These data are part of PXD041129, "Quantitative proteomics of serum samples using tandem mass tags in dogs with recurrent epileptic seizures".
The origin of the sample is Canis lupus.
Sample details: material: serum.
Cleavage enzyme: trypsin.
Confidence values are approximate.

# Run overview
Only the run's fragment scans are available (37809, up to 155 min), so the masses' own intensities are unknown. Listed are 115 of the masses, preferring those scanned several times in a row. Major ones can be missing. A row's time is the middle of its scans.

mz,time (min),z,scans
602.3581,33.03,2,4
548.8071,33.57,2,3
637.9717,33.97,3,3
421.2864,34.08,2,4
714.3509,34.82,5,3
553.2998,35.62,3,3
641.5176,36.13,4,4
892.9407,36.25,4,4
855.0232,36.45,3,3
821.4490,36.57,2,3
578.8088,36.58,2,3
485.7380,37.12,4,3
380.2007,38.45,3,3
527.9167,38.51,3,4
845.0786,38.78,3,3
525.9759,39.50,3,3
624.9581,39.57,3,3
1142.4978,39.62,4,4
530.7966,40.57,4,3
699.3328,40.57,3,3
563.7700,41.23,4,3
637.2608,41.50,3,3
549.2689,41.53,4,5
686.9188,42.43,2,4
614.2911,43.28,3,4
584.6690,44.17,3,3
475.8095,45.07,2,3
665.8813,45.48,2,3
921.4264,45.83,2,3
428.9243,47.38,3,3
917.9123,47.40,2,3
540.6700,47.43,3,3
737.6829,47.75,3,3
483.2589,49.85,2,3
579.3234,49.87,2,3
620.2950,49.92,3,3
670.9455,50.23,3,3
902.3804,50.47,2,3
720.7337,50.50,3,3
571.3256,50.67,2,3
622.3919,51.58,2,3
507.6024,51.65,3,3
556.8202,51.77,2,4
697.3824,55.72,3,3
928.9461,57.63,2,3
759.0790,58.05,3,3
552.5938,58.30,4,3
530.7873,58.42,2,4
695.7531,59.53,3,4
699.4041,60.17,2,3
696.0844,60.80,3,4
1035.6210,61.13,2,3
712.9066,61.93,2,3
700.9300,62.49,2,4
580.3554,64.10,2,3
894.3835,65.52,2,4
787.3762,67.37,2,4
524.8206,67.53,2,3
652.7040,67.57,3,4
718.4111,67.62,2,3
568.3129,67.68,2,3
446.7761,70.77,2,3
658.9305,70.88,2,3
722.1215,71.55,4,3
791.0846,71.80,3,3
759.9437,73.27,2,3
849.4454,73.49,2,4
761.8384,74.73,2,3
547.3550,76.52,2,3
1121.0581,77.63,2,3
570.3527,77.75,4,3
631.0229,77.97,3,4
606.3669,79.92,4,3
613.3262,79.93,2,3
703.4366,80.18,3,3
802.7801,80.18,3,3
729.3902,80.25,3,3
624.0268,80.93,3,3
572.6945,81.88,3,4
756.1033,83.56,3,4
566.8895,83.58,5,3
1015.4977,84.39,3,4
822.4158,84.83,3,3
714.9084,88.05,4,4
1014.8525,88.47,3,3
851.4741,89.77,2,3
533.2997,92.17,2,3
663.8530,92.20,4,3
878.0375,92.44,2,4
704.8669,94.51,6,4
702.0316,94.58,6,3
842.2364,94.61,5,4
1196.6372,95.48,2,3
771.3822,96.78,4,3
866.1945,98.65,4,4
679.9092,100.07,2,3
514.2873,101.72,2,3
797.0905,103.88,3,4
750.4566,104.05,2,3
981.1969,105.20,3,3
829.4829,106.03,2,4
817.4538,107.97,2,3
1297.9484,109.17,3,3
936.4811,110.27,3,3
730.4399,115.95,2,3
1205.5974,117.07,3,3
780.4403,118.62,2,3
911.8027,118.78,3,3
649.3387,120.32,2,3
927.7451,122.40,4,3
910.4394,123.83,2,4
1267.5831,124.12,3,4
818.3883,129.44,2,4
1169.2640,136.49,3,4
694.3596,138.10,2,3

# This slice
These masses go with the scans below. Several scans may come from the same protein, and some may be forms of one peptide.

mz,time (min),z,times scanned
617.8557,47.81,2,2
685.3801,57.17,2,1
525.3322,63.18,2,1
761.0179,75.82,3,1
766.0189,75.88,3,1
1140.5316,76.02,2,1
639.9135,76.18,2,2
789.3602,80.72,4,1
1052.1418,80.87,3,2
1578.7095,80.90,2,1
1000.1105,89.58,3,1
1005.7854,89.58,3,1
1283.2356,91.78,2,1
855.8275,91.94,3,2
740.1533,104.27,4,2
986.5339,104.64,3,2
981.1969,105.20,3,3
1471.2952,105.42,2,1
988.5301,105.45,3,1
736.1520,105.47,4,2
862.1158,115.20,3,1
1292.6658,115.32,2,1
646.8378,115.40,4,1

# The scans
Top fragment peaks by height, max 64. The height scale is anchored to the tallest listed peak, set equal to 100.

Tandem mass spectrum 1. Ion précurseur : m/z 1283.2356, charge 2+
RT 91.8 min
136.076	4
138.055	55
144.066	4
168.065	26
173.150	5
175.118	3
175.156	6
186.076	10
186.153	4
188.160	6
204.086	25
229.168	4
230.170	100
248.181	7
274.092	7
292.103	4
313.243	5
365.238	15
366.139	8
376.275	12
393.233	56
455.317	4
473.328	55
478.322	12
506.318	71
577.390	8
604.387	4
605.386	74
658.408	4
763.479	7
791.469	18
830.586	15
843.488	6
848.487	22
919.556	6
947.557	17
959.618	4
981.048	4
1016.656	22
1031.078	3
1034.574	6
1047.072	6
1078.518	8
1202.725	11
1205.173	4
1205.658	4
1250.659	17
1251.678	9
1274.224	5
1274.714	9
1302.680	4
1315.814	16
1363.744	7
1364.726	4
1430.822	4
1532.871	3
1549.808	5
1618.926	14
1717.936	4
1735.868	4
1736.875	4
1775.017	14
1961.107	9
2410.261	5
Fragment matches:
mz,ion
376.275,y1 +K[TMT6plex]
473.328,y2 +P
830.586,y3 +K[TMT6plex]
959.618,y4 +E
1016.656,y5 +G
1202.725,y6 +W
1315.814,y7 +L
1430.822,y8 +D
1618.926,y10 +ST
1775.017,y12 +GV
1961.107,y13 +W
981.048,y13(2+)
393.233,b1 +[TMT6plex]-Y
506.318,b2 +L
605.386,b3 +V
791.469,b4 +W
848.487,b5 +G
947.557,b6 +V
1034.574,b7 +S
1250.659,b9 +TD
1363.744,b10 +L
1549.808,b11 +W
1735.868,b13 +GE
1047.072,b14(2+) +K[TMT6plex]
455.317,y2-18
365.238,a1
478.322,a2
577.390,a3
919.556,a6
1274.224,precursor-18(2+)
1274.714,precursor-17(2+)
136.076,immonium Y
230.170,tag ion
1736.875,b13 iso1
Leading candidate: [TMT6plex]-YLVWGVSTDLWGEK[TMT6plex]PK[TMT6plex]
Probability correct: 99%

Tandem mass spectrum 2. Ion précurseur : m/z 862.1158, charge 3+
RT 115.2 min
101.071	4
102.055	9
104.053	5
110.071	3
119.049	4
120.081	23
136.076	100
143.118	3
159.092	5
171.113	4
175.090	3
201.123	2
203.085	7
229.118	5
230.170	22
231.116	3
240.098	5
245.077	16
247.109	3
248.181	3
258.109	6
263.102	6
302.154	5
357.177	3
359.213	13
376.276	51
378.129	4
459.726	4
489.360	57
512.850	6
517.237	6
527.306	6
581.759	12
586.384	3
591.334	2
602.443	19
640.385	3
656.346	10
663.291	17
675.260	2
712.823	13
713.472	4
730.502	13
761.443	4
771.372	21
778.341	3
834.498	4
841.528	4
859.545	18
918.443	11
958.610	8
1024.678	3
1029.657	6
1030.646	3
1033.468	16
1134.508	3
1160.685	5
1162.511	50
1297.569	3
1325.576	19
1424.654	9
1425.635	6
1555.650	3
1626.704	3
Fragment matches:
mz,ion
376.276,y1 +K[TMT6plex]
489.360,y2 +I
602.443,y3 +I
730.502,y4 +Q
859.545,y5 +E
958.610,y6 +V
1029.657,y7 +A
1160.685,y8 +M
359.213,b1 +[TMT6plex]-E
527.306,b3 +PA
656.346,b4 +E
771.372,b5 +D
918.443,b6 +F
1033.468,b7 +D
1162.511,b8 +E
1325.576,b9 +Y
1424.654,b10 +V
713.472,y4-17
841.528,y5-18
143.118,int. AV-28
171.113,int. AV
175.090,int. MA-28
201.123,int. VE-28
203.085,int. MA
229.118,int. VE
231.116,int. VM
240.098,int. EQ-18
245.077,int. ED
258.109,int. EQ
263.102,int. DF
302.154,int. VMA
357.177,int. VEQ
378.129,int. DFD
675.260,int. PAEDFD
101.071,immonium Q
102.055,immonium E
104.053,immonium M
120.081,immonium F
136.076,immonium Y
230.170,tag ion
Leading candidate: [TMT6plex]-EPAEDFDEYVMAVEQIIK[TMT6plex]
Probability correct: 99%

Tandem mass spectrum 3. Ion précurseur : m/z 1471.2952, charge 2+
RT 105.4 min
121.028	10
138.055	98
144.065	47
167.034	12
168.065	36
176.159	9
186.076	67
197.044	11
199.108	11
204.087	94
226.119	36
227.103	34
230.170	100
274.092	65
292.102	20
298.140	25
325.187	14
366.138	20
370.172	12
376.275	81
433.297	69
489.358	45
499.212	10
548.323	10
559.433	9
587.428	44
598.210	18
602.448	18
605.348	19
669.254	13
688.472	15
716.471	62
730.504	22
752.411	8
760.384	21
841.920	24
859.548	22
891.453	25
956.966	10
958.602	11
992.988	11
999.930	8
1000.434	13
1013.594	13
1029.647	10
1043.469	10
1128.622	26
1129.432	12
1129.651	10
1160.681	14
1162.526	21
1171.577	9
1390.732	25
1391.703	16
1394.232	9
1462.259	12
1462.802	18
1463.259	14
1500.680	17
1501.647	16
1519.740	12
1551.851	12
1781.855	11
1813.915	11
Compared with scan 2, the neutral mass is about 357.25 Da heavier. Recurring here: scan 2's y1, y2, y3, y4, y5, y6, y7 and y8. Shifted by that mass: scan 2's b1 to 716.471 (b2 here), b4 to 1013.594 (b5 here), b5 to 1128.622 (b6 here), b7 to 1390.732 (b8 here), b8 to 1519.740 (b9 here).
Fragment matches:
mz,ion
376.275,y1 +K[TMT6plex]
489.358,y2 +I
602.448,y3 +I
730.504,y4 +Q
859.548,y5 +E
958.602,y6 +V
1029.647,y7 +A
1160.681,y8 +M
1551.851,y11 +EYV
587.428,b1 +[TMT6plex]-K[TMT6plex]
716.471,b2 +E
1013.594,b5 +PAE
1128.622,b6 +D
1390.732,b8 +FD
1519.740,b9 +E
760.384,b9(2+)
841.920,b10(2+) +Y
891.453,b11(2+) +V
956.966,b12(2+) +M
559.433,a1
688.472,a2
1462.802,precursor-17(2+)
298.140,int. EPA
230.170,tag ion
Leading candidate: [TMT6plex]-K[TMT6plex]EPAEDFDEYVMAVEQIIK[TMT6plex]
Probability correct: 99%

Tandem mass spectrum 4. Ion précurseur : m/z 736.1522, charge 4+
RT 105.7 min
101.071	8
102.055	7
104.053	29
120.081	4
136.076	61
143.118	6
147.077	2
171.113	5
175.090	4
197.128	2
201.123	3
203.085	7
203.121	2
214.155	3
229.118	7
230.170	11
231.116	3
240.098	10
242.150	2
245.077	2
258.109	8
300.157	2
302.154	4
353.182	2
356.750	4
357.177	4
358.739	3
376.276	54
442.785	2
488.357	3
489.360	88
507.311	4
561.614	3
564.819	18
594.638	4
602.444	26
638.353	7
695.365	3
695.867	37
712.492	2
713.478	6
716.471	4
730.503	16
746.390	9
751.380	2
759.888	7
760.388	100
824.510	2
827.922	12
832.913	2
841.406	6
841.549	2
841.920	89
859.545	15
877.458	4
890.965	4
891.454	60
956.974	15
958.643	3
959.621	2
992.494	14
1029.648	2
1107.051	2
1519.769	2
Same neutral mass as scan 3, at another charge and at about the same time. The peaks in common include scan 3's b11(2+), b12(2+), y1, y2, y3, y4, y5 and y7.
Fragment matches:
mz,ion
376.276,y1 +K[TMT6plex]
489.360,y2 +I
602.444,y3 +I
730.503,y4 +Q
859.545,y5 +E
1029.648,y7 +AV
716.471,b2 +[TMT6plex]-K[TMT6plex]E
358.739,b2(2+)
442.785,b4(2+) +PA
507.311,b5(2+) +E
564.819,b6(2+) +D
638.353,b7(2+) +F
695.867,b8(2+) +D
1519.769,b9 +E
760.388,b9(2+)
841.920,b10(2+) +Y
891.454,b11(2+) +V
956.974,b12(2+) +M
992.494,b13(2+) +A
712.492,y4-18
713.478,y4-17
751.380,b9-18(2+)
832.913,b10-18(2+)
143.118,int. AV-28
171.113,int. AV
175.090,int. MA-28
201.123,int. VE-28
203.085,int. MA
203.121,int. VM-28
214.155,int. QI-28
229.118,int. VE
231.116,int. VM
240.098,int. EQ-18
242.150,int. QI
245.077,int. ED
258.109,int. EQ
300.157,int. AVE
302.154,int. VMA
357.177,int. VEQ
101.071,immonium Q
102.055,immonium E
104.053,immonium M
120.081,immonium F
136.076,immonium Y
230.170,tag ion
Leading candidate: [TMT6plex]-K[TMT6plex]EPAEDFDEYVMAVEQIIK[TMT6plex]
Probability correct: 99%

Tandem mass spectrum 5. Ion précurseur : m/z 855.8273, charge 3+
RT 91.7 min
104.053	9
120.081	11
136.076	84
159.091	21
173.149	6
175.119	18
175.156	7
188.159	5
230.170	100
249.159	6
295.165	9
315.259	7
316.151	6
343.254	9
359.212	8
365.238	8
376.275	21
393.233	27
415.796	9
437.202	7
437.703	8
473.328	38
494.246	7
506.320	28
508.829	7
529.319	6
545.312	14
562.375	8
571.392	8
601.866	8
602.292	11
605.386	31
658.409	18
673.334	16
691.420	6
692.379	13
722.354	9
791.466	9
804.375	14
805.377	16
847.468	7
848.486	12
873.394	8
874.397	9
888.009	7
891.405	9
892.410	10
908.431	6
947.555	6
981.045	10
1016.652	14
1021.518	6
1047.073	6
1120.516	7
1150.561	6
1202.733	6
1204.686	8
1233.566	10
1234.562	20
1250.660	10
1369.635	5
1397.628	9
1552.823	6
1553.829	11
The same neutral mass as scan 1, at another charge and at about the same time. Shared peaks include that scan's b6, b9, b14(2+), y1, y2, y5, y6 and y13(2+).
Fragment matches:
mz,ion
376.275,y1 +K[TMT6plex]
473.328,y2 +P
415.796,y3(2+) +K[TMT6plex]
1016.652,y5 +GE
508.829,y5(2+)
1202.733,y6 +W
601.866,y6(2+)
658.409,y7(2+) +L
888.009,y12(2+)
981.045,y13(2+) +W
393.233,b1 +[TMT6plex]-Y
506.320,b2 +L
605.386,b3 +V
791.466,b4 +W
848.486,b5 +G
947.555,b6 +V
1250.660,b9 +STD
1047.073,b14(2+)
365.238,a1
136.076,immonium Y
159.091,immonium W
230.170,tag ion
Leading candidate: [TMT6plex]-YLVWGVSTDLWGEK[TMT6plex]PK[TMT6plex]
Probability correct: 99%
Probably mixed in: [TMT6plex]-EFSEWLESVK[TMT6plex]/2 at m/z 856.46, with y3 562.375, y4 691.420, b4 722.354, b5 908.431, b6 1021.518, b7 1150.561

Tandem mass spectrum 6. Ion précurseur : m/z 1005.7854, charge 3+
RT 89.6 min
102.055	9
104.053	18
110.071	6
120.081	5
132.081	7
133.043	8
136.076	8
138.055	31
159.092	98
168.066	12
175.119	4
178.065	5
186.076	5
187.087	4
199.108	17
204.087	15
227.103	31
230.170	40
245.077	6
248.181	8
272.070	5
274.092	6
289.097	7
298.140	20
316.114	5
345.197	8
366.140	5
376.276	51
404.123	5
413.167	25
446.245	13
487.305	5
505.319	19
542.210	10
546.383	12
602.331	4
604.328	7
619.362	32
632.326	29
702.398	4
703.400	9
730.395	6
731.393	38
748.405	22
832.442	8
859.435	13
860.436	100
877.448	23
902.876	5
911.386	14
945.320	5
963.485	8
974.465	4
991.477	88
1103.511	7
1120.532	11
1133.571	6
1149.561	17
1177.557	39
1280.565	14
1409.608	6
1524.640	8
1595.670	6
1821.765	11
Fragment matches:
mz,ion
376.276,y1 +K[TMT6plex]
505.319,y2 +E
619.362,y3 +N
748.405,y4 +E
877.448,y5 +E
1120.532,y7 +QD
1280.565,y8 +C[Carbamidomethyl]
1409.608,y9 +E
1524.640,y10 +D
1595.670,y11 +A
345.197,b1 +[TMT6plex]-D
446.245,b2 +T
632.326,b3 +W
731.393,b4 +V
860.436,b5 +E
991.477,b6 +M
1177.557,b7 +W
487.305,y2-18
602.331,y3-17
730.395,y4-18
859.435,y5-18
974.465,y6-18
1103.511,y7-17
604.328,a3
703.400,a4
832.442,a5
963.485,a6
1149.561,a7
245.077,int. DE
289.097,int. C[Carbamidomethyl]Q
316.114,int. EAD
404.123,int. C[Carbamidomethyl]QD
102.055,immonium E
104.053,immonium M
133.043,immonium C(cam)
159.092,immonium W
230.170,tag ion
Leading candidate: [TMT6plex]-DTWVEMWP[Oxidation]EADEC[Carbamidomethyl]QDEENEK[TMT6plex] at M+1
Probability correct: 55%
Other candidates: [TMT6plex]-DTWVEMW[Oxidation]PEADEC[Carbamidomethyl]QDEENEK[TMT6plex] at M+1 (prob. 30%)

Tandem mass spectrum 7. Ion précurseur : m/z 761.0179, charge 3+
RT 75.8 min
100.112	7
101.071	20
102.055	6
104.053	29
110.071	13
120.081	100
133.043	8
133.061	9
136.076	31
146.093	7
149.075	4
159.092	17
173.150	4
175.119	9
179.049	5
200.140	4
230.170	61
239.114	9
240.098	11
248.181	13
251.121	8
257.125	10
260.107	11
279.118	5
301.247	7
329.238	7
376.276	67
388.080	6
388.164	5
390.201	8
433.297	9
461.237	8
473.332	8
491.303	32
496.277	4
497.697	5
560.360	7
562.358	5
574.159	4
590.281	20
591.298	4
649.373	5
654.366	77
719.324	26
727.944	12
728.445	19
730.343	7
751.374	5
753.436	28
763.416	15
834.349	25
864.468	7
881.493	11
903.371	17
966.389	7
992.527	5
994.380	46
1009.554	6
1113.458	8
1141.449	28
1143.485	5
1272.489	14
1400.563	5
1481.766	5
Fragment matches:
mz,ion
376.276,y1 +K[TMT6plex]
491.303,y2 +D
654.366,y3 +Y
753.436,y4 +V
881.493,y5 +Q
1009.554,y6 +Q
390.201,b1 +[TMT6plex]-C[Carbamidomethyl]
461.237,b2 +A
590.281,b3 +E
719.324,b4 +E
834.349,b5 +N[Deamidated]
994.380,b6 +C[Carbamidomethyl]
1141.449,b7 +F
1272.489,b8 +M
864.468,y5-17
992.527,y6-17
496.277,y6-18(2+)
966.389,a6
1113.458,a7
251.121,int. FM-28
257.125,int. QQ
260.107,int. MQ
279.118,int. FM
388.164,int. MQQ
101.071,immonium Q
102.055,immonium E
104.053,immonium M
120.081,immonium F
133.043,immonium C(cam)
136.076,immonium Y
230.170,tag ion
Leading candidate: [TMT6plex]-C[Carbamidomethyl]AEEN[Deamidated]C[Carbamidomethyl]FMQQVYDK[TMT6plex]
Probability correct: 99%

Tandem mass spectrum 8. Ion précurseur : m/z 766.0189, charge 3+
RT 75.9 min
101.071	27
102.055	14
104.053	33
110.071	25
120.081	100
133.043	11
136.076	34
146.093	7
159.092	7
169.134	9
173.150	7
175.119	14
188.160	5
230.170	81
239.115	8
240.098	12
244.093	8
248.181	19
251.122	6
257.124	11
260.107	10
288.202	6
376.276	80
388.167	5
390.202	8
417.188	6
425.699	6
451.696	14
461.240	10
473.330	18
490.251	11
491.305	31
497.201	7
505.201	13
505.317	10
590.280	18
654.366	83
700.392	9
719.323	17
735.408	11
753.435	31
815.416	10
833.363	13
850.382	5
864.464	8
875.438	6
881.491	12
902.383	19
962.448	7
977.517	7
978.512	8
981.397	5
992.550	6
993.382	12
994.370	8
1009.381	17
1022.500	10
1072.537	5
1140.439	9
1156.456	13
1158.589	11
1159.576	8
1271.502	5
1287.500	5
Against scan 7, the neutral mass is about 15.00 Da heavier. Recurring here: scan 7's b2, b3, b4, y1, y2, y3, y4 and y5. Moved by the same mass: that scan's b8 to 1287.500.
Fragment matches:
mz,ion
376.276,y1 +K[TMT6plex]
491.305,y2 +D
654.366,y3 +Y
753.435,y4 +V
881.491,y5 +Q
390.202,b1 +[TMT6plex]-C[Carbamidomethyl]
461.240,b2 +A
590.280,b3 +E
719.323,b4 +E
833.363,b5 +N
1287.500,b8 +C[Carbamidomethyl]FM[Oxidation]
864.464,y5-17
244.093,int. EN
257.124,int. QQ
101.071,immonium Q
102.055,immonium E
104.053,immonium M
120.081,immonium F
133.043,immonium C(cam)
136.076,immonium Y
230.170,tag ion
Leading candidate: [TMT6plex]-C[Carbamidomethyl]AEENC[Carbamidomethyl]FM[Oxidation]QQVYDK[TMT6plex]
Probability correct: 99%

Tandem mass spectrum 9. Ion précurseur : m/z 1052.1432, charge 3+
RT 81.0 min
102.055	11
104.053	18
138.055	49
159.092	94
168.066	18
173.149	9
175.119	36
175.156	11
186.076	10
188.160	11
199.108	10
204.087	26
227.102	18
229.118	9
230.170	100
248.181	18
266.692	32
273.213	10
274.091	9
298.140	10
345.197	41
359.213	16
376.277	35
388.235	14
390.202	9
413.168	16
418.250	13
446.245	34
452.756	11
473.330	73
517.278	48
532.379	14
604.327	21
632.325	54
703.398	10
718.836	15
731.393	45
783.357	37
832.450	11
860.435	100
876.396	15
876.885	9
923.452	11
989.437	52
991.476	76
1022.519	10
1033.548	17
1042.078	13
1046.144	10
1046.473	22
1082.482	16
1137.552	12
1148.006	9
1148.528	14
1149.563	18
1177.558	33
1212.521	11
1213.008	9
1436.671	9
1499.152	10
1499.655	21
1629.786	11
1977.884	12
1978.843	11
Fragment matches:
mz,ion
175.119,y1 +R
532.379,y2 +K[TMT6plex]
266.692,y2(2+)
388.235,y4(2+) +NE
452.756,y5(2+) +E
1033.548,y6 +E
517.278,y6(2+)
1436.671,y9 +C[Carbamidomethyl]QD
718.836,y9(2+)
783.357,y10(2+) +E
876.396,y12(2+) +AD
1977.884,y14 +PE
989.437,y14(2+)
1082.482,y15(2+) +W
1148.006,y16(2+) +M
1212.521,y17(2+) +E
345.197,b1 +[TMT6plex]-D
446.245,b2 +T
632.325,b3 +W
731.393,b4 +V
860.435,b5 +E
991.476,b6 +M
1177.558,b7 +W
418.250,a2
604.327,a3
703.398,a4
1149.563,a7
1046.144,precursor-18(3+)
1046.473,precursor-17(3+)
199.108,int. PE-28
227.102,int. PE
229.118,int. VE
298.140,int. PEA
413.168,int. PEAD
102.055,immonium E
104.053,immonium M
159.092,immonium W
230.170,tag ion
Leading candidate: [TMT6plex]-DTWVEMWPEADEC[Carbamidomethyl]QDEENEK[TMT6plex]R
Probability correct: 99%

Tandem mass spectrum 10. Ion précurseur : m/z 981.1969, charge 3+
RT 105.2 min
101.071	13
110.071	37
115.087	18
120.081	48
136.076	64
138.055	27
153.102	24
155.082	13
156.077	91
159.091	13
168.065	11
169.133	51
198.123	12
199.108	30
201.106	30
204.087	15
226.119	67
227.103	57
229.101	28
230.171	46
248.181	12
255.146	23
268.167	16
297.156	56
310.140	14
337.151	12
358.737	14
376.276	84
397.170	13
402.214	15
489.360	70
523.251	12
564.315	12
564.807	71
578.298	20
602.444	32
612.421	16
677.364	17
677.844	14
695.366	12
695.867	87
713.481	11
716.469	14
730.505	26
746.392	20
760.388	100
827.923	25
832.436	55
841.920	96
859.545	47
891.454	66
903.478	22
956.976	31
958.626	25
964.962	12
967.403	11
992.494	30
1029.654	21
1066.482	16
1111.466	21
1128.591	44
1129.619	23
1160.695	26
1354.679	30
The same neutral mass as scan 3, at another charge and at about the same time. Recurring here: that scan's b12(2+), y1, y2, y3, y4, y5, y7 and y8.
Fragment matches:
mz,ion
376.276,y1 +K[TMT6plex]
489.360,y2 +I
602.444,y3 +I
730.505,y4 +Q
859.545,y5 +E
1029.654,y7 +AV
1160.695,y8 +M
716.469,b2 +[TMT6plex]-K[TMT6plex]E
358.737,b2(2+)
695.867,b8(2+)
760.388,b9(2+) +E
841.920,b10(2+) +Y
891.454,b11(2+) +V
956.976,b12(2+) +M
992.494,b13(2+) +A
713.481,y4-17
199.108,int. EP-28
227.103,int. EP
101.071,immonium Q
120.081,immonium F
136.076,immonium Y
230.171,tag ion
Leading candidate: [TMT6plex]-K[TMT6plex]EPAEDFDEYVMAVEQIIK[TMT6plex]
Probability correct: 99%

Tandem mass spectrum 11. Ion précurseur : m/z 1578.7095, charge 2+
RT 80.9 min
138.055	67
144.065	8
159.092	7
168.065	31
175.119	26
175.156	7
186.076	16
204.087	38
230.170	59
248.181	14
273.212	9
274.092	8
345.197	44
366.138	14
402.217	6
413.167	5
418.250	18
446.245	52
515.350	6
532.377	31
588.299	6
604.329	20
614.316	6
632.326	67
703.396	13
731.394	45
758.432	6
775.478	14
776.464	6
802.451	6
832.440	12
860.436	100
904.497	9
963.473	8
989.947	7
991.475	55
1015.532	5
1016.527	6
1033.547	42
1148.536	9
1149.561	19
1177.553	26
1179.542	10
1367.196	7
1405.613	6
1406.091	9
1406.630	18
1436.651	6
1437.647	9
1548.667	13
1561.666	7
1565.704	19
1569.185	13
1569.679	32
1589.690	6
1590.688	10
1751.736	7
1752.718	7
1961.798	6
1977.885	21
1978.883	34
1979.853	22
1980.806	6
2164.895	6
Fragment matches:
mz,ion
175.119,y1 +R
532.377,y2 +K[TMT6plex]
904.497,y5 +ENE
1033.547,y6 +E
1436.651,y9 +C[Carbamidomethyl]QD
1565.704,y10 +E
1977.885,y14
1405.613,y20(2+)
345.197,b1 +[TMT6plex]-D
446.245,b2 +T
632.326,b3 +W
731.394,b4 +V
860.436,b5 +E
991.475,b6 +M
1177.553,b7 +W
515.350,y2-17
758.432,y4-17
1015.532,y6-18
1016.527,y6-17
1548.667,y10-17
614.316,b3-18
418.250,a2
604.329,a3
703.396,a4
832.440,a5
1149.561,a7
1569.185,precursor-17(2+)
413.167,int. PEAD
159.092,immonium W
230.170,tag ion
1437.647,y9 iso1
1569.679,precursor-17(2+) iso1
1978.883,y14 iso1
Leading candidate: [TMT6plex]-DTWVEMWPEADEC[Carbamidomethyl]QDEENEK[TMT6plex]R at M+2
Probability correct: 99%

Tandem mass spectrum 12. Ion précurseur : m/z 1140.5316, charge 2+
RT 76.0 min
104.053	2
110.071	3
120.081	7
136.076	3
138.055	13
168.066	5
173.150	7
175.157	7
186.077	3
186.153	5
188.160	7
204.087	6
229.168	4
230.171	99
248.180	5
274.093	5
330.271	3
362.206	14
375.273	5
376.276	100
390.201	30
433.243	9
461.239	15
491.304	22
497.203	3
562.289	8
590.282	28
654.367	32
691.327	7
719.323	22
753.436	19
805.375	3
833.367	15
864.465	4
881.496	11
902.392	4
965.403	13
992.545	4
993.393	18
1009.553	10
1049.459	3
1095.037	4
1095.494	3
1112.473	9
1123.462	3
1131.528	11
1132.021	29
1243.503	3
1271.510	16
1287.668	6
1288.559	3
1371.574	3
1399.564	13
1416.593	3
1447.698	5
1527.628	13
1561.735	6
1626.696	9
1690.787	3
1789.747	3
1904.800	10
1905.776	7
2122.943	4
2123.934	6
Compared with scan 7, this peptide measures about 0.98 Da lighter. The peaks in common include that scan's b3, b4, y1, y2, y3, y4, y5 and y6. Moved by the same mass: scan 7's b5 to 833.367, b6 to 993.393, b8 to 1271.510.
Fragment matches:
mz,ion
376.276,y1 +K[TMT6plex]
491.304,y2 +D
654.367,y3 +Y
753.436,y4 +V
881.496,y5 +Q
1009.553,y6 +Q
1287.668,y8 +FM
1447.698,y9 +C[Carbamidomethyl]
1561.735,y10 +N
1690.787,y11 +E
390.201,b1 +[TMT6plex]-C[Carbamidomethyl]
461.239,b2 +A
590.282,b3 +E
719.323,b4 +E
833.367,b5 +N
993.393,b6 +C[Carbamidomethyl]
1271.510,b8 +FM
1399.564,b9 +Q
1527.628,b10 +Q
1626.696,b11 +V
1789.747,b12 +Y
1904.800,b13 +D
864.465,y5-17
362.206,a1
433.243,a2
562.289,a3
691.327,a4
805.375,a5
965.403,a6
1371.574,a9
1131.528,precursor-18(2+)
1132.021,precursor-17(2+)
104.053,immonium M
120.081,immonium F
136.076,immonium Y
230.171,tag ion
Leading candidate: [TMT6plex]-C[Carbamidomethyl]AEENC[Carbamidomethyl]FMQQVYDK[TMT6plex]
Probability correct: 99%

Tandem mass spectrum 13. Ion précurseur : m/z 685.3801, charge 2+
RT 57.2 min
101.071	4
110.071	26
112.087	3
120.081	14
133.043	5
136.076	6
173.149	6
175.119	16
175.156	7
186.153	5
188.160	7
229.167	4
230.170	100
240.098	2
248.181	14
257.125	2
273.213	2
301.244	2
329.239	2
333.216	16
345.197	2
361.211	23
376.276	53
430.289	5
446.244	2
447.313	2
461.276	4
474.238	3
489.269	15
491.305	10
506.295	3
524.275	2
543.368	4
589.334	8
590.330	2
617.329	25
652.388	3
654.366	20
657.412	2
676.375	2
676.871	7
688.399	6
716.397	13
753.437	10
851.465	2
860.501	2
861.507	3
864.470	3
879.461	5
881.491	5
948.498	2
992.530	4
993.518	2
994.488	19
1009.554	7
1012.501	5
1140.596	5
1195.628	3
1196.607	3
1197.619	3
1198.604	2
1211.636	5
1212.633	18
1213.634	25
Relative to scan 12, the neutral mass is about 910.30 Da lighter. The peaks in common include scan 12's y1, y2, y3, y4, y5 and y6. Shifted by that mass: that scan's b8 to 361.211 (b1 here), b9 to 489.269 (b2 here), b10 to 617.329 (b3 here), b11 to 716.397 (b4 here), b12 to 879.461 (b5 here).
Fragment matches:
mz,ion
376.276,y1 +K[TMT6plex]
491.305,y2 +D
654.366,y3 +Y
753.437,y4 +V
881.491,y5 +Q
1009.554,y6 +Q
361.211,b1 +[TMT6plex]-M
489.269,b2 +Q
617.329,b3 +Q
716.397,b4 +V
879.461,b5 +Y
994.488,b6 +D
864.470,y5-17
992.530,y6-17
333.216,a1
461.276,a2
589.334,a3
688.399,a4
851.465,a5
676.375,precursor-18(2+)
676.871,precursor-17(2+)
257.125,int. QQ
101.071,immonium Q
136.076,immonium Y
230.170,tag ion
Leading candidate: [TMT6plex]-MQQVYDK[TMT6plex]
Probability correct: 99%

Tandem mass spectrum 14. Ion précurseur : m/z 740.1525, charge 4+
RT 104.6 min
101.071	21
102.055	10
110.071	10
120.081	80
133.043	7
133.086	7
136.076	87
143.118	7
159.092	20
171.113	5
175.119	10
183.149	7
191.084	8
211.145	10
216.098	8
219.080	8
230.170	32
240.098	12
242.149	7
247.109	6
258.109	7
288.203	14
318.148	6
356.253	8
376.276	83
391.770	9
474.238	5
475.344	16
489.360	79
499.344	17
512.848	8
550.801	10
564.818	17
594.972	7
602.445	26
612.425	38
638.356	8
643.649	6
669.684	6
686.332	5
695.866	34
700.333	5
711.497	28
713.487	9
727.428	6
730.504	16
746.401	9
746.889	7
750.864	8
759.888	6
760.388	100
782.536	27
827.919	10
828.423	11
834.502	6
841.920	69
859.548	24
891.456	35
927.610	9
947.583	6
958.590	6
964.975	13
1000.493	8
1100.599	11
Against scan 4, this peptide measures about 16.00 Da heavier. The peaks in common include that scan's b9(2+), b10(2+), b11(2+), y1, y2, y3, y4 and y5. Shifted by that mass, divided by the ion's charge: that scan's b12(2+) to 964.975, b13(2+) to 1000.493.
Fragment matches:
mz,ion
376.276,y1 +K[TMT6plex]
489.360,y2 +I
602.445,y3 +I
730.504,y4 +Q
859.548,y5 +E
564.818,b6(2+)
638.356,b7(2+) +F
695.866,b8(2+) +D
760.388,b9(2+) +E
841.920,b10(2+) +Y
891.456,b11(2+) +V
964.975,b12(2+) +M[Oxidation]
1000.493,b13(2+) +A
143.118,int. AV-28
171.113,int. AV
191.084,int. M[Oxidation]A-28
219.080,int. M[Oxidation]A
240.098,int. EQ-18
242.149,int. QI
247.109,int. VM[Oxidation]
258.109,int. EQ
318.148,int. VM[Oxidation]A
101.071,immonium Q
102.055,immonium E
120.081,immonium F
136.076,immonium Y
230.170,tag ion
Leading candidate: [TMT6plex]-K[TMT6plex]EPAEDFDEYVM[Oxidation]AVEQIIK[TMT6plex]
Probability correct: 99%

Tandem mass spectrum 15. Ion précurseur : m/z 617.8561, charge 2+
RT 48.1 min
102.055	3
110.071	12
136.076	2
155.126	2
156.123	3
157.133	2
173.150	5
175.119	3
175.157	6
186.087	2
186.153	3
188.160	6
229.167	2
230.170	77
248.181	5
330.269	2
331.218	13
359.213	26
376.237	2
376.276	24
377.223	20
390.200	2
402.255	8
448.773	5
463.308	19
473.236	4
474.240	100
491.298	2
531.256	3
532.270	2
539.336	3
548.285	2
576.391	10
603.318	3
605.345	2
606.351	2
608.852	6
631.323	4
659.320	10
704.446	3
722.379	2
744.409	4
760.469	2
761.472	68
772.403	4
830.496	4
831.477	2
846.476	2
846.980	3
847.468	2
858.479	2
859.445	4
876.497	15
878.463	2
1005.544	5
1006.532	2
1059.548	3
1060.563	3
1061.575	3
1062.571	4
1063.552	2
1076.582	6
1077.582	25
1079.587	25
Fragment matches:
mz,ion
376.276,y1 +K[TMT6plex]
463.308,y2 +S
576.391,y3 +L
704.446,y4 +Q
761.472,y5 +G
876.497,y6 +D
359.213,b1 +[TMT6plex]-E
474.240,b2 +D
531.256,b3 +G
659.320,b4 +Q
772.403,b5 +L
331.218,a1
631.323,a4
744.409,a5
608.852,precursor-18(2+)
186.087,int. GQ
102.055,immonium E
230.170,tag ion
Leading candidate: [TMT6plex]-EDGQLSK[TMT6plex]
Probability correct: 99%

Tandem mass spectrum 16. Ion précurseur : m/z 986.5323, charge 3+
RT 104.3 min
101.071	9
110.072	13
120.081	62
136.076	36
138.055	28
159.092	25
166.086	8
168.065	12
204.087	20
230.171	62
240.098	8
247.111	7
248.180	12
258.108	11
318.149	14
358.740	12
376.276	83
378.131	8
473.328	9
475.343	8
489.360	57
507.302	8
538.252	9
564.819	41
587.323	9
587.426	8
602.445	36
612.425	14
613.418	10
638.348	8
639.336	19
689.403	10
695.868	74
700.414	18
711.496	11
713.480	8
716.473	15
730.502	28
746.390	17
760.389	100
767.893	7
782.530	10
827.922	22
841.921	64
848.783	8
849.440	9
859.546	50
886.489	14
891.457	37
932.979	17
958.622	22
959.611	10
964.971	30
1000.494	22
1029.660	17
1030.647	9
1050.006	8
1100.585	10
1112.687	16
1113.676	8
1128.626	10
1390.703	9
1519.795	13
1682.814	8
The same neutral mass as scan 14, in a different charge state and at about the same time. Recurring here: that scan's b11(2+), b12(2+), b13(2+), y1, y2, y3, y4 and y5.
Fragment matches:
mz,ion
376.276,y1 +K[TMT6plex]
489.360,y2 +I
602.445,y3 +I
730.502,y4 +Q
859.546,y5 +E
958.622,y6 +V
1029.660,y7 +A
587.426,b1 +[TMT6plex]-K[TMT6plex]
716.473,b2 +E
358.740,b2(2+)
507.302,b5(2+) +PAE
1128.626,b6 +D
564.819,b6(2+)
638.348,b7(2+) +F
695.868,b8(2+) +D
760.389,b9(2+) +E
1682.814,b10 +Y
841.921,b10(2+)
891.457,b11(2+) +V
964.971,b12(2+) +M[Oxidation]
1000.494,b13(2+) +A
713.480,y4-17
1112.687,y8-64
240.098,int. EQ-18
247.111,int. VM[Oxidation]
258.108,int. EQ
318.149,int. VM[Oxidation]A
378.131,int. DFD
101.071,immonium Q
120.081,immonium F
136.076,immonium Y
230.171,tag ion
Leading candidate: [TMT6plex]-K[TMT6plex]EPAEDFDEYVM[Oxidation]AVEQIIK[TMT6plex]
Probability correct: 99%

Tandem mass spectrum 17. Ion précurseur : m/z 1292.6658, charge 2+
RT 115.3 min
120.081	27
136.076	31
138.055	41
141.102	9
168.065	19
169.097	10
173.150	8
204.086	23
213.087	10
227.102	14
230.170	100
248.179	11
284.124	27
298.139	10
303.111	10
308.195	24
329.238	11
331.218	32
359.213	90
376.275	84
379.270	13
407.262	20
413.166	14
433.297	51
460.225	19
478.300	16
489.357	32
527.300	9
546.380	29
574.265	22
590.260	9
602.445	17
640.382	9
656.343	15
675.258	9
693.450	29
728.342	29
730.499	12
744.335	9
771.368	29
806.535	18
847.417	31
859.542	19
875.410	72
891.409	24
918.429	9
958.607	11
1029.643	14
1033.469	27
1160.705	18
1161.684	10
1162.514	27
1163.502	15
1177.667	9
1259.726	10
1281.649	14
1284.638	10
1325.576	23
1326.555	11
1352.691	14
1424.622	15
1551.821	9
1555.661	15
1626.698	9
Same neutral mass as scan 2, in a different charge state and at about the same time. Recurring here: that scan's y1, y2, y3, y4, y5, y6, y7 and y8.
Fragment matches:
mz,ion
376.275,y1 +K[TMT6plex]
489.357,y2 +I
602.445,y3 +I
730.499,y4 +Q
859.542,y5 +E
958.607,y6 +V
1029.643,y7 +A
1160.705,y8 +M
359.213,b1 +[TMT6plex]-E
527.300,b3 +PA
656.343,b4 +E
771.368,b5 +D
918.429,b6 +F
1033.469,b7 +D
1162.514,b8 +E
1325.576,b9 +Y
1424.622,b10 +V
1555.661,b11 +M
1626.698,b12 +A
331.218,a1
298.139,int. PAE
413.166,int. PAED
675.258,int. PAEDFD
120.081,immonium F
136.076,immonium Y
230.170,tag ion
Leading candidate: [TMT6plex]-EPAEDFDEYVMAVEQIIK[TMT6plex]
Probability correct: 99%

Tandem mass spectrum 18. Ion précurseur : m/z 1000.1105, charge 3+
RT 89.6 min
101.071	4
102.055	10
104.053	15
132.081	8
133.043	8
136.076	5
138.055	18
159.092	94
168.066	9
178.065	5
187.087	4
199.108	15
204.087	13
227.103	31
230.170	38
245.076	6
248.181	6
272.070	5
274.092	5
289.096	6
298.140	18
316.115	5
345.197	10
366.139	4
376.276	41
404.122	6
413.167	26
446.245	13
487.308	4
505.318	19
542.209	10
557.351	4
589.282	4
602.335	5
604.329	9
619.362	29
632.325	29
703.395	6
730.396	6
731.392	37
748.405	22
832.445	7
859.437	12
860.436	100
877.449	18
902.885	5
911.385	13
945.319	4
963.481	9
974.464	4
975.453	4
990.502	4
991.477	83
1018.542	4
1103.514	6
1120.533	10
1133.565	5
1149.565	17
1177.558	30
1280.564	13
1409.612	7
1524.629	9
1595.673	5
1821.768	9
Compared with scan 9, this peptide measures about 156.10 Da lighter. Recurring here: scan 9's b1, b2, b3, b4, b5, b6 and b7. Moved by the same mass, divided by the ion's charge: scan 9's y2 to 376.276 (y1 here), y6 to 877.449 (y5 here), y9 to 1280.564 (y8 here), y14 to 1821.768 (y13 here), y14(2+) to 911.385 (y13(2+) here).
Fragment matches:
mz,ion
376.276,y1 +K[TMT6plex]
505.318,y2 +E
619.362,y3 +N
748.405,y4 +E
877.449,y5 +E
1120.533,y7 +QD
1280.564,y8 +C[Carbamidomethyl]
1409.612,y9 +E
1524.629,y10 +D
1595.673,y11 +A
1821.768,y13 +PE
911.385,y13(2+)
345.197,b1 +[TMT6plex]-D
446.245,b2 +T
632.325,b3 +W
731.392,b4 +V
860.436,b5 +E
991.477,b6 +M
1177.558,b7 +W
487.308,y2-18
602.335,y3-17
730.396,y4-18
859.437,y5-18
974.464,y6-18
975.453,y6-17
1103.514,y7-17
604.329,a3
703.395,a4
832.445,a5
963.481,a6
1149.565,a7
199.108,int. PE-28
227.103,int. PE
245.076,int. DE
289.096,int. C[Carbamidomethyl]Q
298.140,int. PEA
316.115,int. EAD
404.122,int. C[Carbamidomethyl]QD
413.167,int. PEAD
542.209,int. PEADE
101.071,immonium Q
102.055,immonium E
104.053,immonium M
133.043,immonium C(cam)
159.092,immonium W
230.170,tag ion
Leading candidate: [TMT6plex]-DTWVEMWPEADEC[Carbamidomethyl]QDEENEK[TMT6plex]
Probability correct: 99%

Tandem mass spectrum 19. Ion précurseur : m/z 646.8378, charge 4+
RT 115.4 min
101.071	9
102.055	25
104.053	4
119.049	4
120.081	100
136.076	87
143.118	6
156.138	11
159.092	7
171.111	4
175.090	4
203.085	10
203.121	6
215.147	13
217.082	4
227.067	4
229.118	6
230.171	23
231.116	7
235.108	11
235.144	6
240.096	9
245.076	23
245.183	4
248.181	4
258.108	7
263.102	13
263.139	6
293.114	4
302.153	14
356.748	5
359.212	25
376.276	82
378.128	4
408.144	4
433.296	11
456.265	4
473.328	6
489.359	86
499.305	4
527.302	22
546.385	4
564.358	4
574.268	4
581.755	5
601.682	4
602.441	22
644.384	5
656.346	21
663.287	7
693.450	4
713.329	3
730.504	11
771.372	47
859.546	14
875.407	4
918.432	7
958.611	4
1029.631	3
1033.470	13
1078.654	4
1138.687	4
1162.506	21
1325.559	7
The same neutral mass as scan 2, at another charge and at about the same time. Recurring here: that scan's b8, b9, y1, y2, y3, y4, y5 and y6.
Fragment matches:
mz,ion
376.276,y1 +K[TMT6plex]
489.359,y2 +I
245.183,y2(2+)
602.441,y3 +I
730.504,y4 +Q
859.546,y5 +E
958.611,y6 +V
359.212,b1 +[TMT6plex]-E
456.265,b2 +P
527.302,b3 +A
656.346,b4 +E
771.372,b5 +D
918.432,b6 +F
1033.470,b7 +D
1162.506,b8 +E
1325.559,b9 +Y
499.305,a3
143.118,int. AV-28
171.111,int. AV
175.090,int. MA-28
203.085,int. MA
203.121,int. VM-28
217.082,int. ED-28
227.067,int. ED-18
229.118,int. VE
231.116,int. VM
235.108,int. DF-28
235.144,int. YV-28
240.096,int. EQ-18
245.076,int. ED
258.108,int. EQ
263.102,int. DF
263.139,int. YV
293.114,int. EY
302.153,int. VMA
378.128,int. DFD
101.071,immonium Q
102.055,immonium E
104.053,immonium M
120.081,immonium F
136.076,immonium Y
230.171,tag ion
Leading candidate: [TMT6plex]-EPAEDFDEYVMAVEQIIK[TMT6plex]
Probability correct: 99%

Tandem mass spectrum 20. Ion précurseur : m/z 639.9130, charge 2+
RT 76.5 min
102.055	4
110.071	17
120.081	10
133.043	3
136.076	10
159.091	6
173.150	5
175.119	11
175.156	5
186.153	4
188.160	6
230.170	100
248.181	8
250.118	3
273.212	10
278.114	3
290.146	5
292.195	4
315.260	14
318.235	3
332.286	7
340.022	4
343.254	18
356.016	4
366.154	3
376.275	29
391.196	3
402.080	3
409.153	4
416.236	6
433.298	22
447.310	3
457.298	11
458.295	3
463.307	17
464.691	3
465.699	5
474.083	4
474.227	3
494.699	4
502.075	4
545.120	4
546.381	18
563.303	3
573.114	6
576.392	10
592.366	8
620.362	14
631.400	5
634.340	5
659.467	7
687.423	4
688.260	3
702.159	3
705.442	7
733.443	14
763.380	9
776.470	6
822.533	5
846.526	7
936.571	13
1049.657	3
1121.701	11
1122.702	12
Fragment matches:
mz,ion
376.275,y1 +K[TMT6plex]
433.298,y2 +G
546.381,y3 +I
659.467,y4 +I
822.533,y5 +Y
936.571,y6 +N
343.254,b1 +[TMT6plex]-I
457.298,b2 +N
620.362,b3 +Y
733.443,b4 +I
846.526,b5 +I
315.260,a1
592.366,a3
631.400,precursor-17(2+)
391.196,int. NYI
136.076,immonium Y
230.170,tag ion
Leading candidate: [TMT6plex]-INYIIGK[TMT6plex]
Probability correct: 99%

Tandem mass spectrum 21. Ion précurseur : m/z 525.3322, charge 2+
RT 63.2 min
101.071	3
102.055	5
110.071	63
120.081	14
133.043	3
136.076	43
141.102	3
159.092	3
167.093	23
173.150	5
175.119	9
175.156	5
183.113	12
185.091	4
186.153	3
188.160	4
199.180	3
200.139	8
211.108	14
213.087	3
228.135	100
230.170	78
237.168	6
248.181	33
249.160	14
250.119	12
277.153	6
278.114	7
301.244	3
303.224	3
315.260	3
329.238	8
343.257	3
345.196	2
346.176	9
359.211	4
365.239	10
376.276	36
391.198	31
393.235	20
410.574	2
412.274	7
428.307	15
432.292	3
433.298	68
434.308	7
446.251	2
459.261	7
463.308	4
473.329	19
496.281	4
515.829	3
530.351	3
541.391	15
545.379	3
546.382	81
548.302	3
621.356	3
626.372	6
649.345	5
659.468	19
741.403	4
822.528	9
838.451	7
Against scan 20, the neutral mass is about 229.16 Da lighter. Shared peaks include scan 20's y1, y2, y3, y4 and y5. Shifted by that mass: that scan's b2 to 228.135, b3 to 391.198.
Fragment matches:
mz,ion
376.276,y1 +K[TMT6plex]
433.298,y2 +G
546.382,y3 +I
659.468,y4 +I
822.528,y5 +Y
228.135,b2 +IN
391.198,b3 +Y
211.108,b2-17
200.139,a2
249.160,int. YI-28
250.119,int. NY-28
277.153,int. YI
278.114,int. NY
136.076,immonium Y
230.170,tag ion
Leading candidate: INYIIGK[TMT6plex]
Probability correct: 98%

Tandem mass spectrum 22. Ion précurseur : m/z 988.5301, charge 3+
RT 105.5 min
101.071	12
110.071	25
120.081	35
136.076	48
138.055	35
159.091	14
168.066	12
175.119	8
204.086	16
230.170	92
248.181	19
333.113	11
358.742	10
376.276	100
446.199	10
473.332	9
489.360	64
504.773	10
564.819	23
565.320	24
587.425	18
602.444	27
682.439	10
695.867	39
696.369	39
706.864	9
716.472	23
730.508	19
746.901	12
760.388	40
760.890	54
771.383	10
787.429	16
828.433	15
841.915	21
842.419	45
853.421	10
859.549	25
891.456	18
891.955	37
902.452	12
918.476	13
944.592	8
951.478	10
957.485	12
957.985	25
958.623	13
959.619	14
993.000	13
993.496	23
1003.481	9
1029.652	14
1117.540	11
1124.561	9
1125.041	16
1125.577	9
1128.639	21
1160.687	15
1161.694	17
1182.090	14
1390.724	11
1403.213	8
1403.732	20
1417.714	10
Compared with scan 4, this peptide measures about 21.99 Da heavier. Recurring here: that scan's b6(2+), b8(2+), y1, y2, y3, y4, y5 and y7. Moved by the same mass, divided by the ion's charge: scan 4's b9(2+) to 771.383, b11(2+) to 902.452, b13(2+) to 1003.481.
Fragment matches:
mz,ion
376.276,y1 +K[TMT6plex]
489.360,y2 +I
602.444,y3 +I
730.508,y4 +Q
859.549,y5 +E
958.623,y6 +V
1029.652,y7 +A
1160.687,y8 +M
787.429,y11(2+) +E[Cation:Na]YV
918.476,y13(2+) +FD
1124.561,y17(2+)
587.425,b1 +[TMT6plex]-K[TMT6plex]
716.472,b2 +E
358.742,b2(2+)
1128.639,b6
564.819,b6(2+)
1390.724,b8 +FD
695.867,b8(2+)
771.383,b9(2+) +E[Cation:Na]
902.452,b11(2+) +YV
1003.481,b13(2+) +MA
1117.540,b15(2+) +VE
101.071,immonium Q
120.081,immonium F
136.076,immonium Y
230.170,tag ion
565.320,b6(2+) iso1
696.369,b8(2+) iso1
959.619,y6 iso1
1161.694,y8 iso1
Leading candidate: [TMT6plex]-K[TMT6plex]EPAEDFDEYVMAVEQIIK[TMT6plex] with a sodium ion in place of a proton (+21.982 Da) (unlocalised)
Probability correct: 90%

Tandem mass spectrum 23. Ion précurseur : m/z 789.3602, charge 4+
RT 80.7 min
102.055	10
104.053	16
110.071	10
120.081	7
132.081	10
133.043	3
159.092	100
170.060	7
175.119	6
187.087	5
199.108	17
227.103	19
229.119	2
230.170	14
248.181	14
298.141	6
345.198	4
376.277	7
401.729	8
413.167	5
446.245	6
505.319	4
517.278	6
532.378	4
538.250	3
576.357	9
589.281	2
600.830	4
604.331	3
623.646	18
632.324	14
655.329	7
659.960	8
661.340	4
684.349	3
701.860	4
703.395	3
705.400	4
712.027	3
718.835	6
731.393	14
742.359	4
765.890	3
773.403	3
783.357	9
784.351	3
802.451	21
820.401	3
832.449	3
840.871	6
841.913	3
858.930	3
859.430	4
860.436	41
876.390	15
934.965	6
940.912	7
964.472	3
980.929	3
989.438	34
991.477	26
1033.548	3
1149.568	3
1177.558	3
The same neutral mass as scan 9, in a different charge state and at about the same time. The peaks in common include scan 9's y1, y2, y6, y6(2+), y9(2+), y10(2+), y12(2+) and y14(2+).
Fragment matches:
mz,ion
175.119,y1 +R
532.378,y2 +K[TMT6plex]
1033.548,y6
517.278,y6(2+)
718.835,y9(2+) +C[Carbamidomethyl]QD
783.357,y10(2+) +E
840.871,y11(2+) +D
876.390,y12(2+) +A
940.912,y13(2+) +E
989.438,y14(2+) +P
659.960,y14(3+)
345.198,b1 +[TMT6plex]-D
446.245,b2 +T
632.324,b3 +W
731.393,b4 +V
860.436,b5 +E
991.477,b6 +M
1177.558,b7 +W
980.929,y14-17(2+)
604.331,a3
703.395,a4
1149.568,a7
199.108,int. PE-28
227.103,int. PE
229.119,int. VE
298.141,int. PEA
413.167,int. PEAD
102.055,immonium E
104.053,immonium M
133.043,immonium C(cam)
159.092,immonium W
230.170,tag ion
Leading candidate: [TMT6plex]-DTWVEMWPEADEC[Carbamidomethyl]QDEENEK[TMT6plex]R
Probability correct: 99%

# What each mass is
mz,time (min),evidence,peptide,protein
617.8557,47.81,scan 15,[TMT6plex]-EDGQLSK[TMT6plex],Complement C3 (A0A8C0NYP3)
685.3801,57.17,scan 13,[TMT6plex]-MQQVYDK[TMT6plex],Complement C3 (A0A8C0NYP3)
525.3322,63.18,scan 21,INYIIGK[TMT6plex],Complement C3 (A0A8C0NYP3)
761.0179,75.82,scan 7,[TMT6plex]-C[Carbamidomethyl]AEEN[Deamidated]C[Carbamidomethyl]FMQQVYDK[TMT6plex],Complement C3 (A0A8C0NYP3)
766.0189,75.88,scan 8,[TMT6plex]-C[Carbamidomethyl]AEENC[Carbamidomethyl]FM[Oxidation]QQVYDK[TMT6plex],Complement C3 (A0A8C0NYP3)
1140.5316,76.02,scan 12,[TMT6plex]-C[Carbamidomethyl]AEENC[Carbamidomethyl]FMQQVYDK[TMT6plex],Complement C3 (A0A8C0NYP3)
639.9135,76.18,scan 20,[TMT6plex]-INYIIGK[TMT6plex],Complement C3 (A0A8C0NYP3)
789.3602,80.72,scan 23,[TMT6plex]-DTWVEMWPEADEC[Carbamidomethyl]QDEENEK[TMT6plex]R,Complement C3 (A0A8C0NYP3)
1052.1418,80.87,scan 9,[TMT6plex]-DTWVEMWPEADEC[Carbamidomethyl]QDEENEK[TMT6plex]R,Complement C3 (A0A8C0NYP3)
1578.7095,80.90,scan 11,[TMT6plex]-DTWVEMWPEADEC[Carbamidomethyl]QDEENEK[TMT6plex]R at M+2,Complement C3 (A0A8C0NYP3)
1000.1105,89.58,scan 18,[TMT6plex]-DTWVEMWPEADEC[Carbamidomethyl]QDEENEK[TMT6plex],Complement C3 (A0A8C0NYP3)
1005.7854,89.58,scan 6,[TMT6plex]-DTWVEMWP[Oxidation]EADEC[Carbamidomethyl]QDEENEK[TMT6plex] at M+1 (site uncertain),Complement C3 (A0A8C0NYP3)
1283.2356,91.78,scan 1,[TMT6plex]-YLVWGVSTDLWGEK[TMT6plex]PK[TMT6plex],Complement C3 (A0A8C0NYP3)
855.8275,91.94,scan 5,[TMT6plex]-YLVWGVSTDLWGEK[TMT6plex]PK[TMT6plex],Complement C3 (A0A8C0NYP3)
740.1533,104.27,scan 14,[TMT6plex]-K[TMT6plex]EPAEDFDEYVM[Oxidation]AVEQIIK[TMT6plex],Complement C3 (A0A8C0NYP3)
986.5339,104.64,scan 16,[TMT6plex]-K[TMT6plex]EPAEDFDEYVM[Oxidation]AVEQIIK[TMT6plex],Complement C3 (A0A8C0NYP3)
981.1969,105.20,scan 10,[TMT6plex]-K[TMT6plex]EPAEDFDEYVMAVEQIIK[TMT6plex],Complement C3 (A0A8C0NYP3)
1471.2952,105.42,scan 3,[TMT6plex]-K[TMT6plex]EPAEDFDEYVMAVEQIIK[TMT6plex],Complement C3 (A0A8C0NYP3)
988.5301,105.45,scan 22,"[TMT6plex]-K[TMT6plex]EPAEDFDEYVMAVEQIIK[TMT6plex] and a sodium ion in place of a proton (+21.982 Da), position not fixed by the fragments",Complement C3 (A0A8C0NYP3)
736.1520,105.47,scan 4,[TMT6plex]-K[TMT6plex]EPAEDFDEYVMAVEQIIK[TMT6plex],Complement C3 (A0A8C0NYP3)
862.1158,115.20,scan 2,[TMT6plex]-EPAEDFDEYVMAVEQIIK[TMT6plex],Complement C3 (A0A8C0NYP3)
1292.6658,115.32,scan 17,[TMT6plex]-EPAEDFDEYVMAVEQIIK[TMT6plex],Complement C3 (A0A8C0NYP3)
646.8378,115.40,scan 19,[TMT6plex]-EPAEDFDEYVMAVEQIIK[TMT6plex],Complement C3 (A0A8C0NYP3)

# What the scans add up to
- Scans 1, 2, 3, 4, 5, 6, 7, 8, 9, 10, 11, 12, 13, 14, 15, 16, 17, 18, 19, 20, 21, 22 and 23: 9 peptides of Complement C3 (C3, A0A8C0NYP3). These scans cover residues 1548-1554, 1563-1576, 1602-1620 and 1652-1695 of its 1713 residues.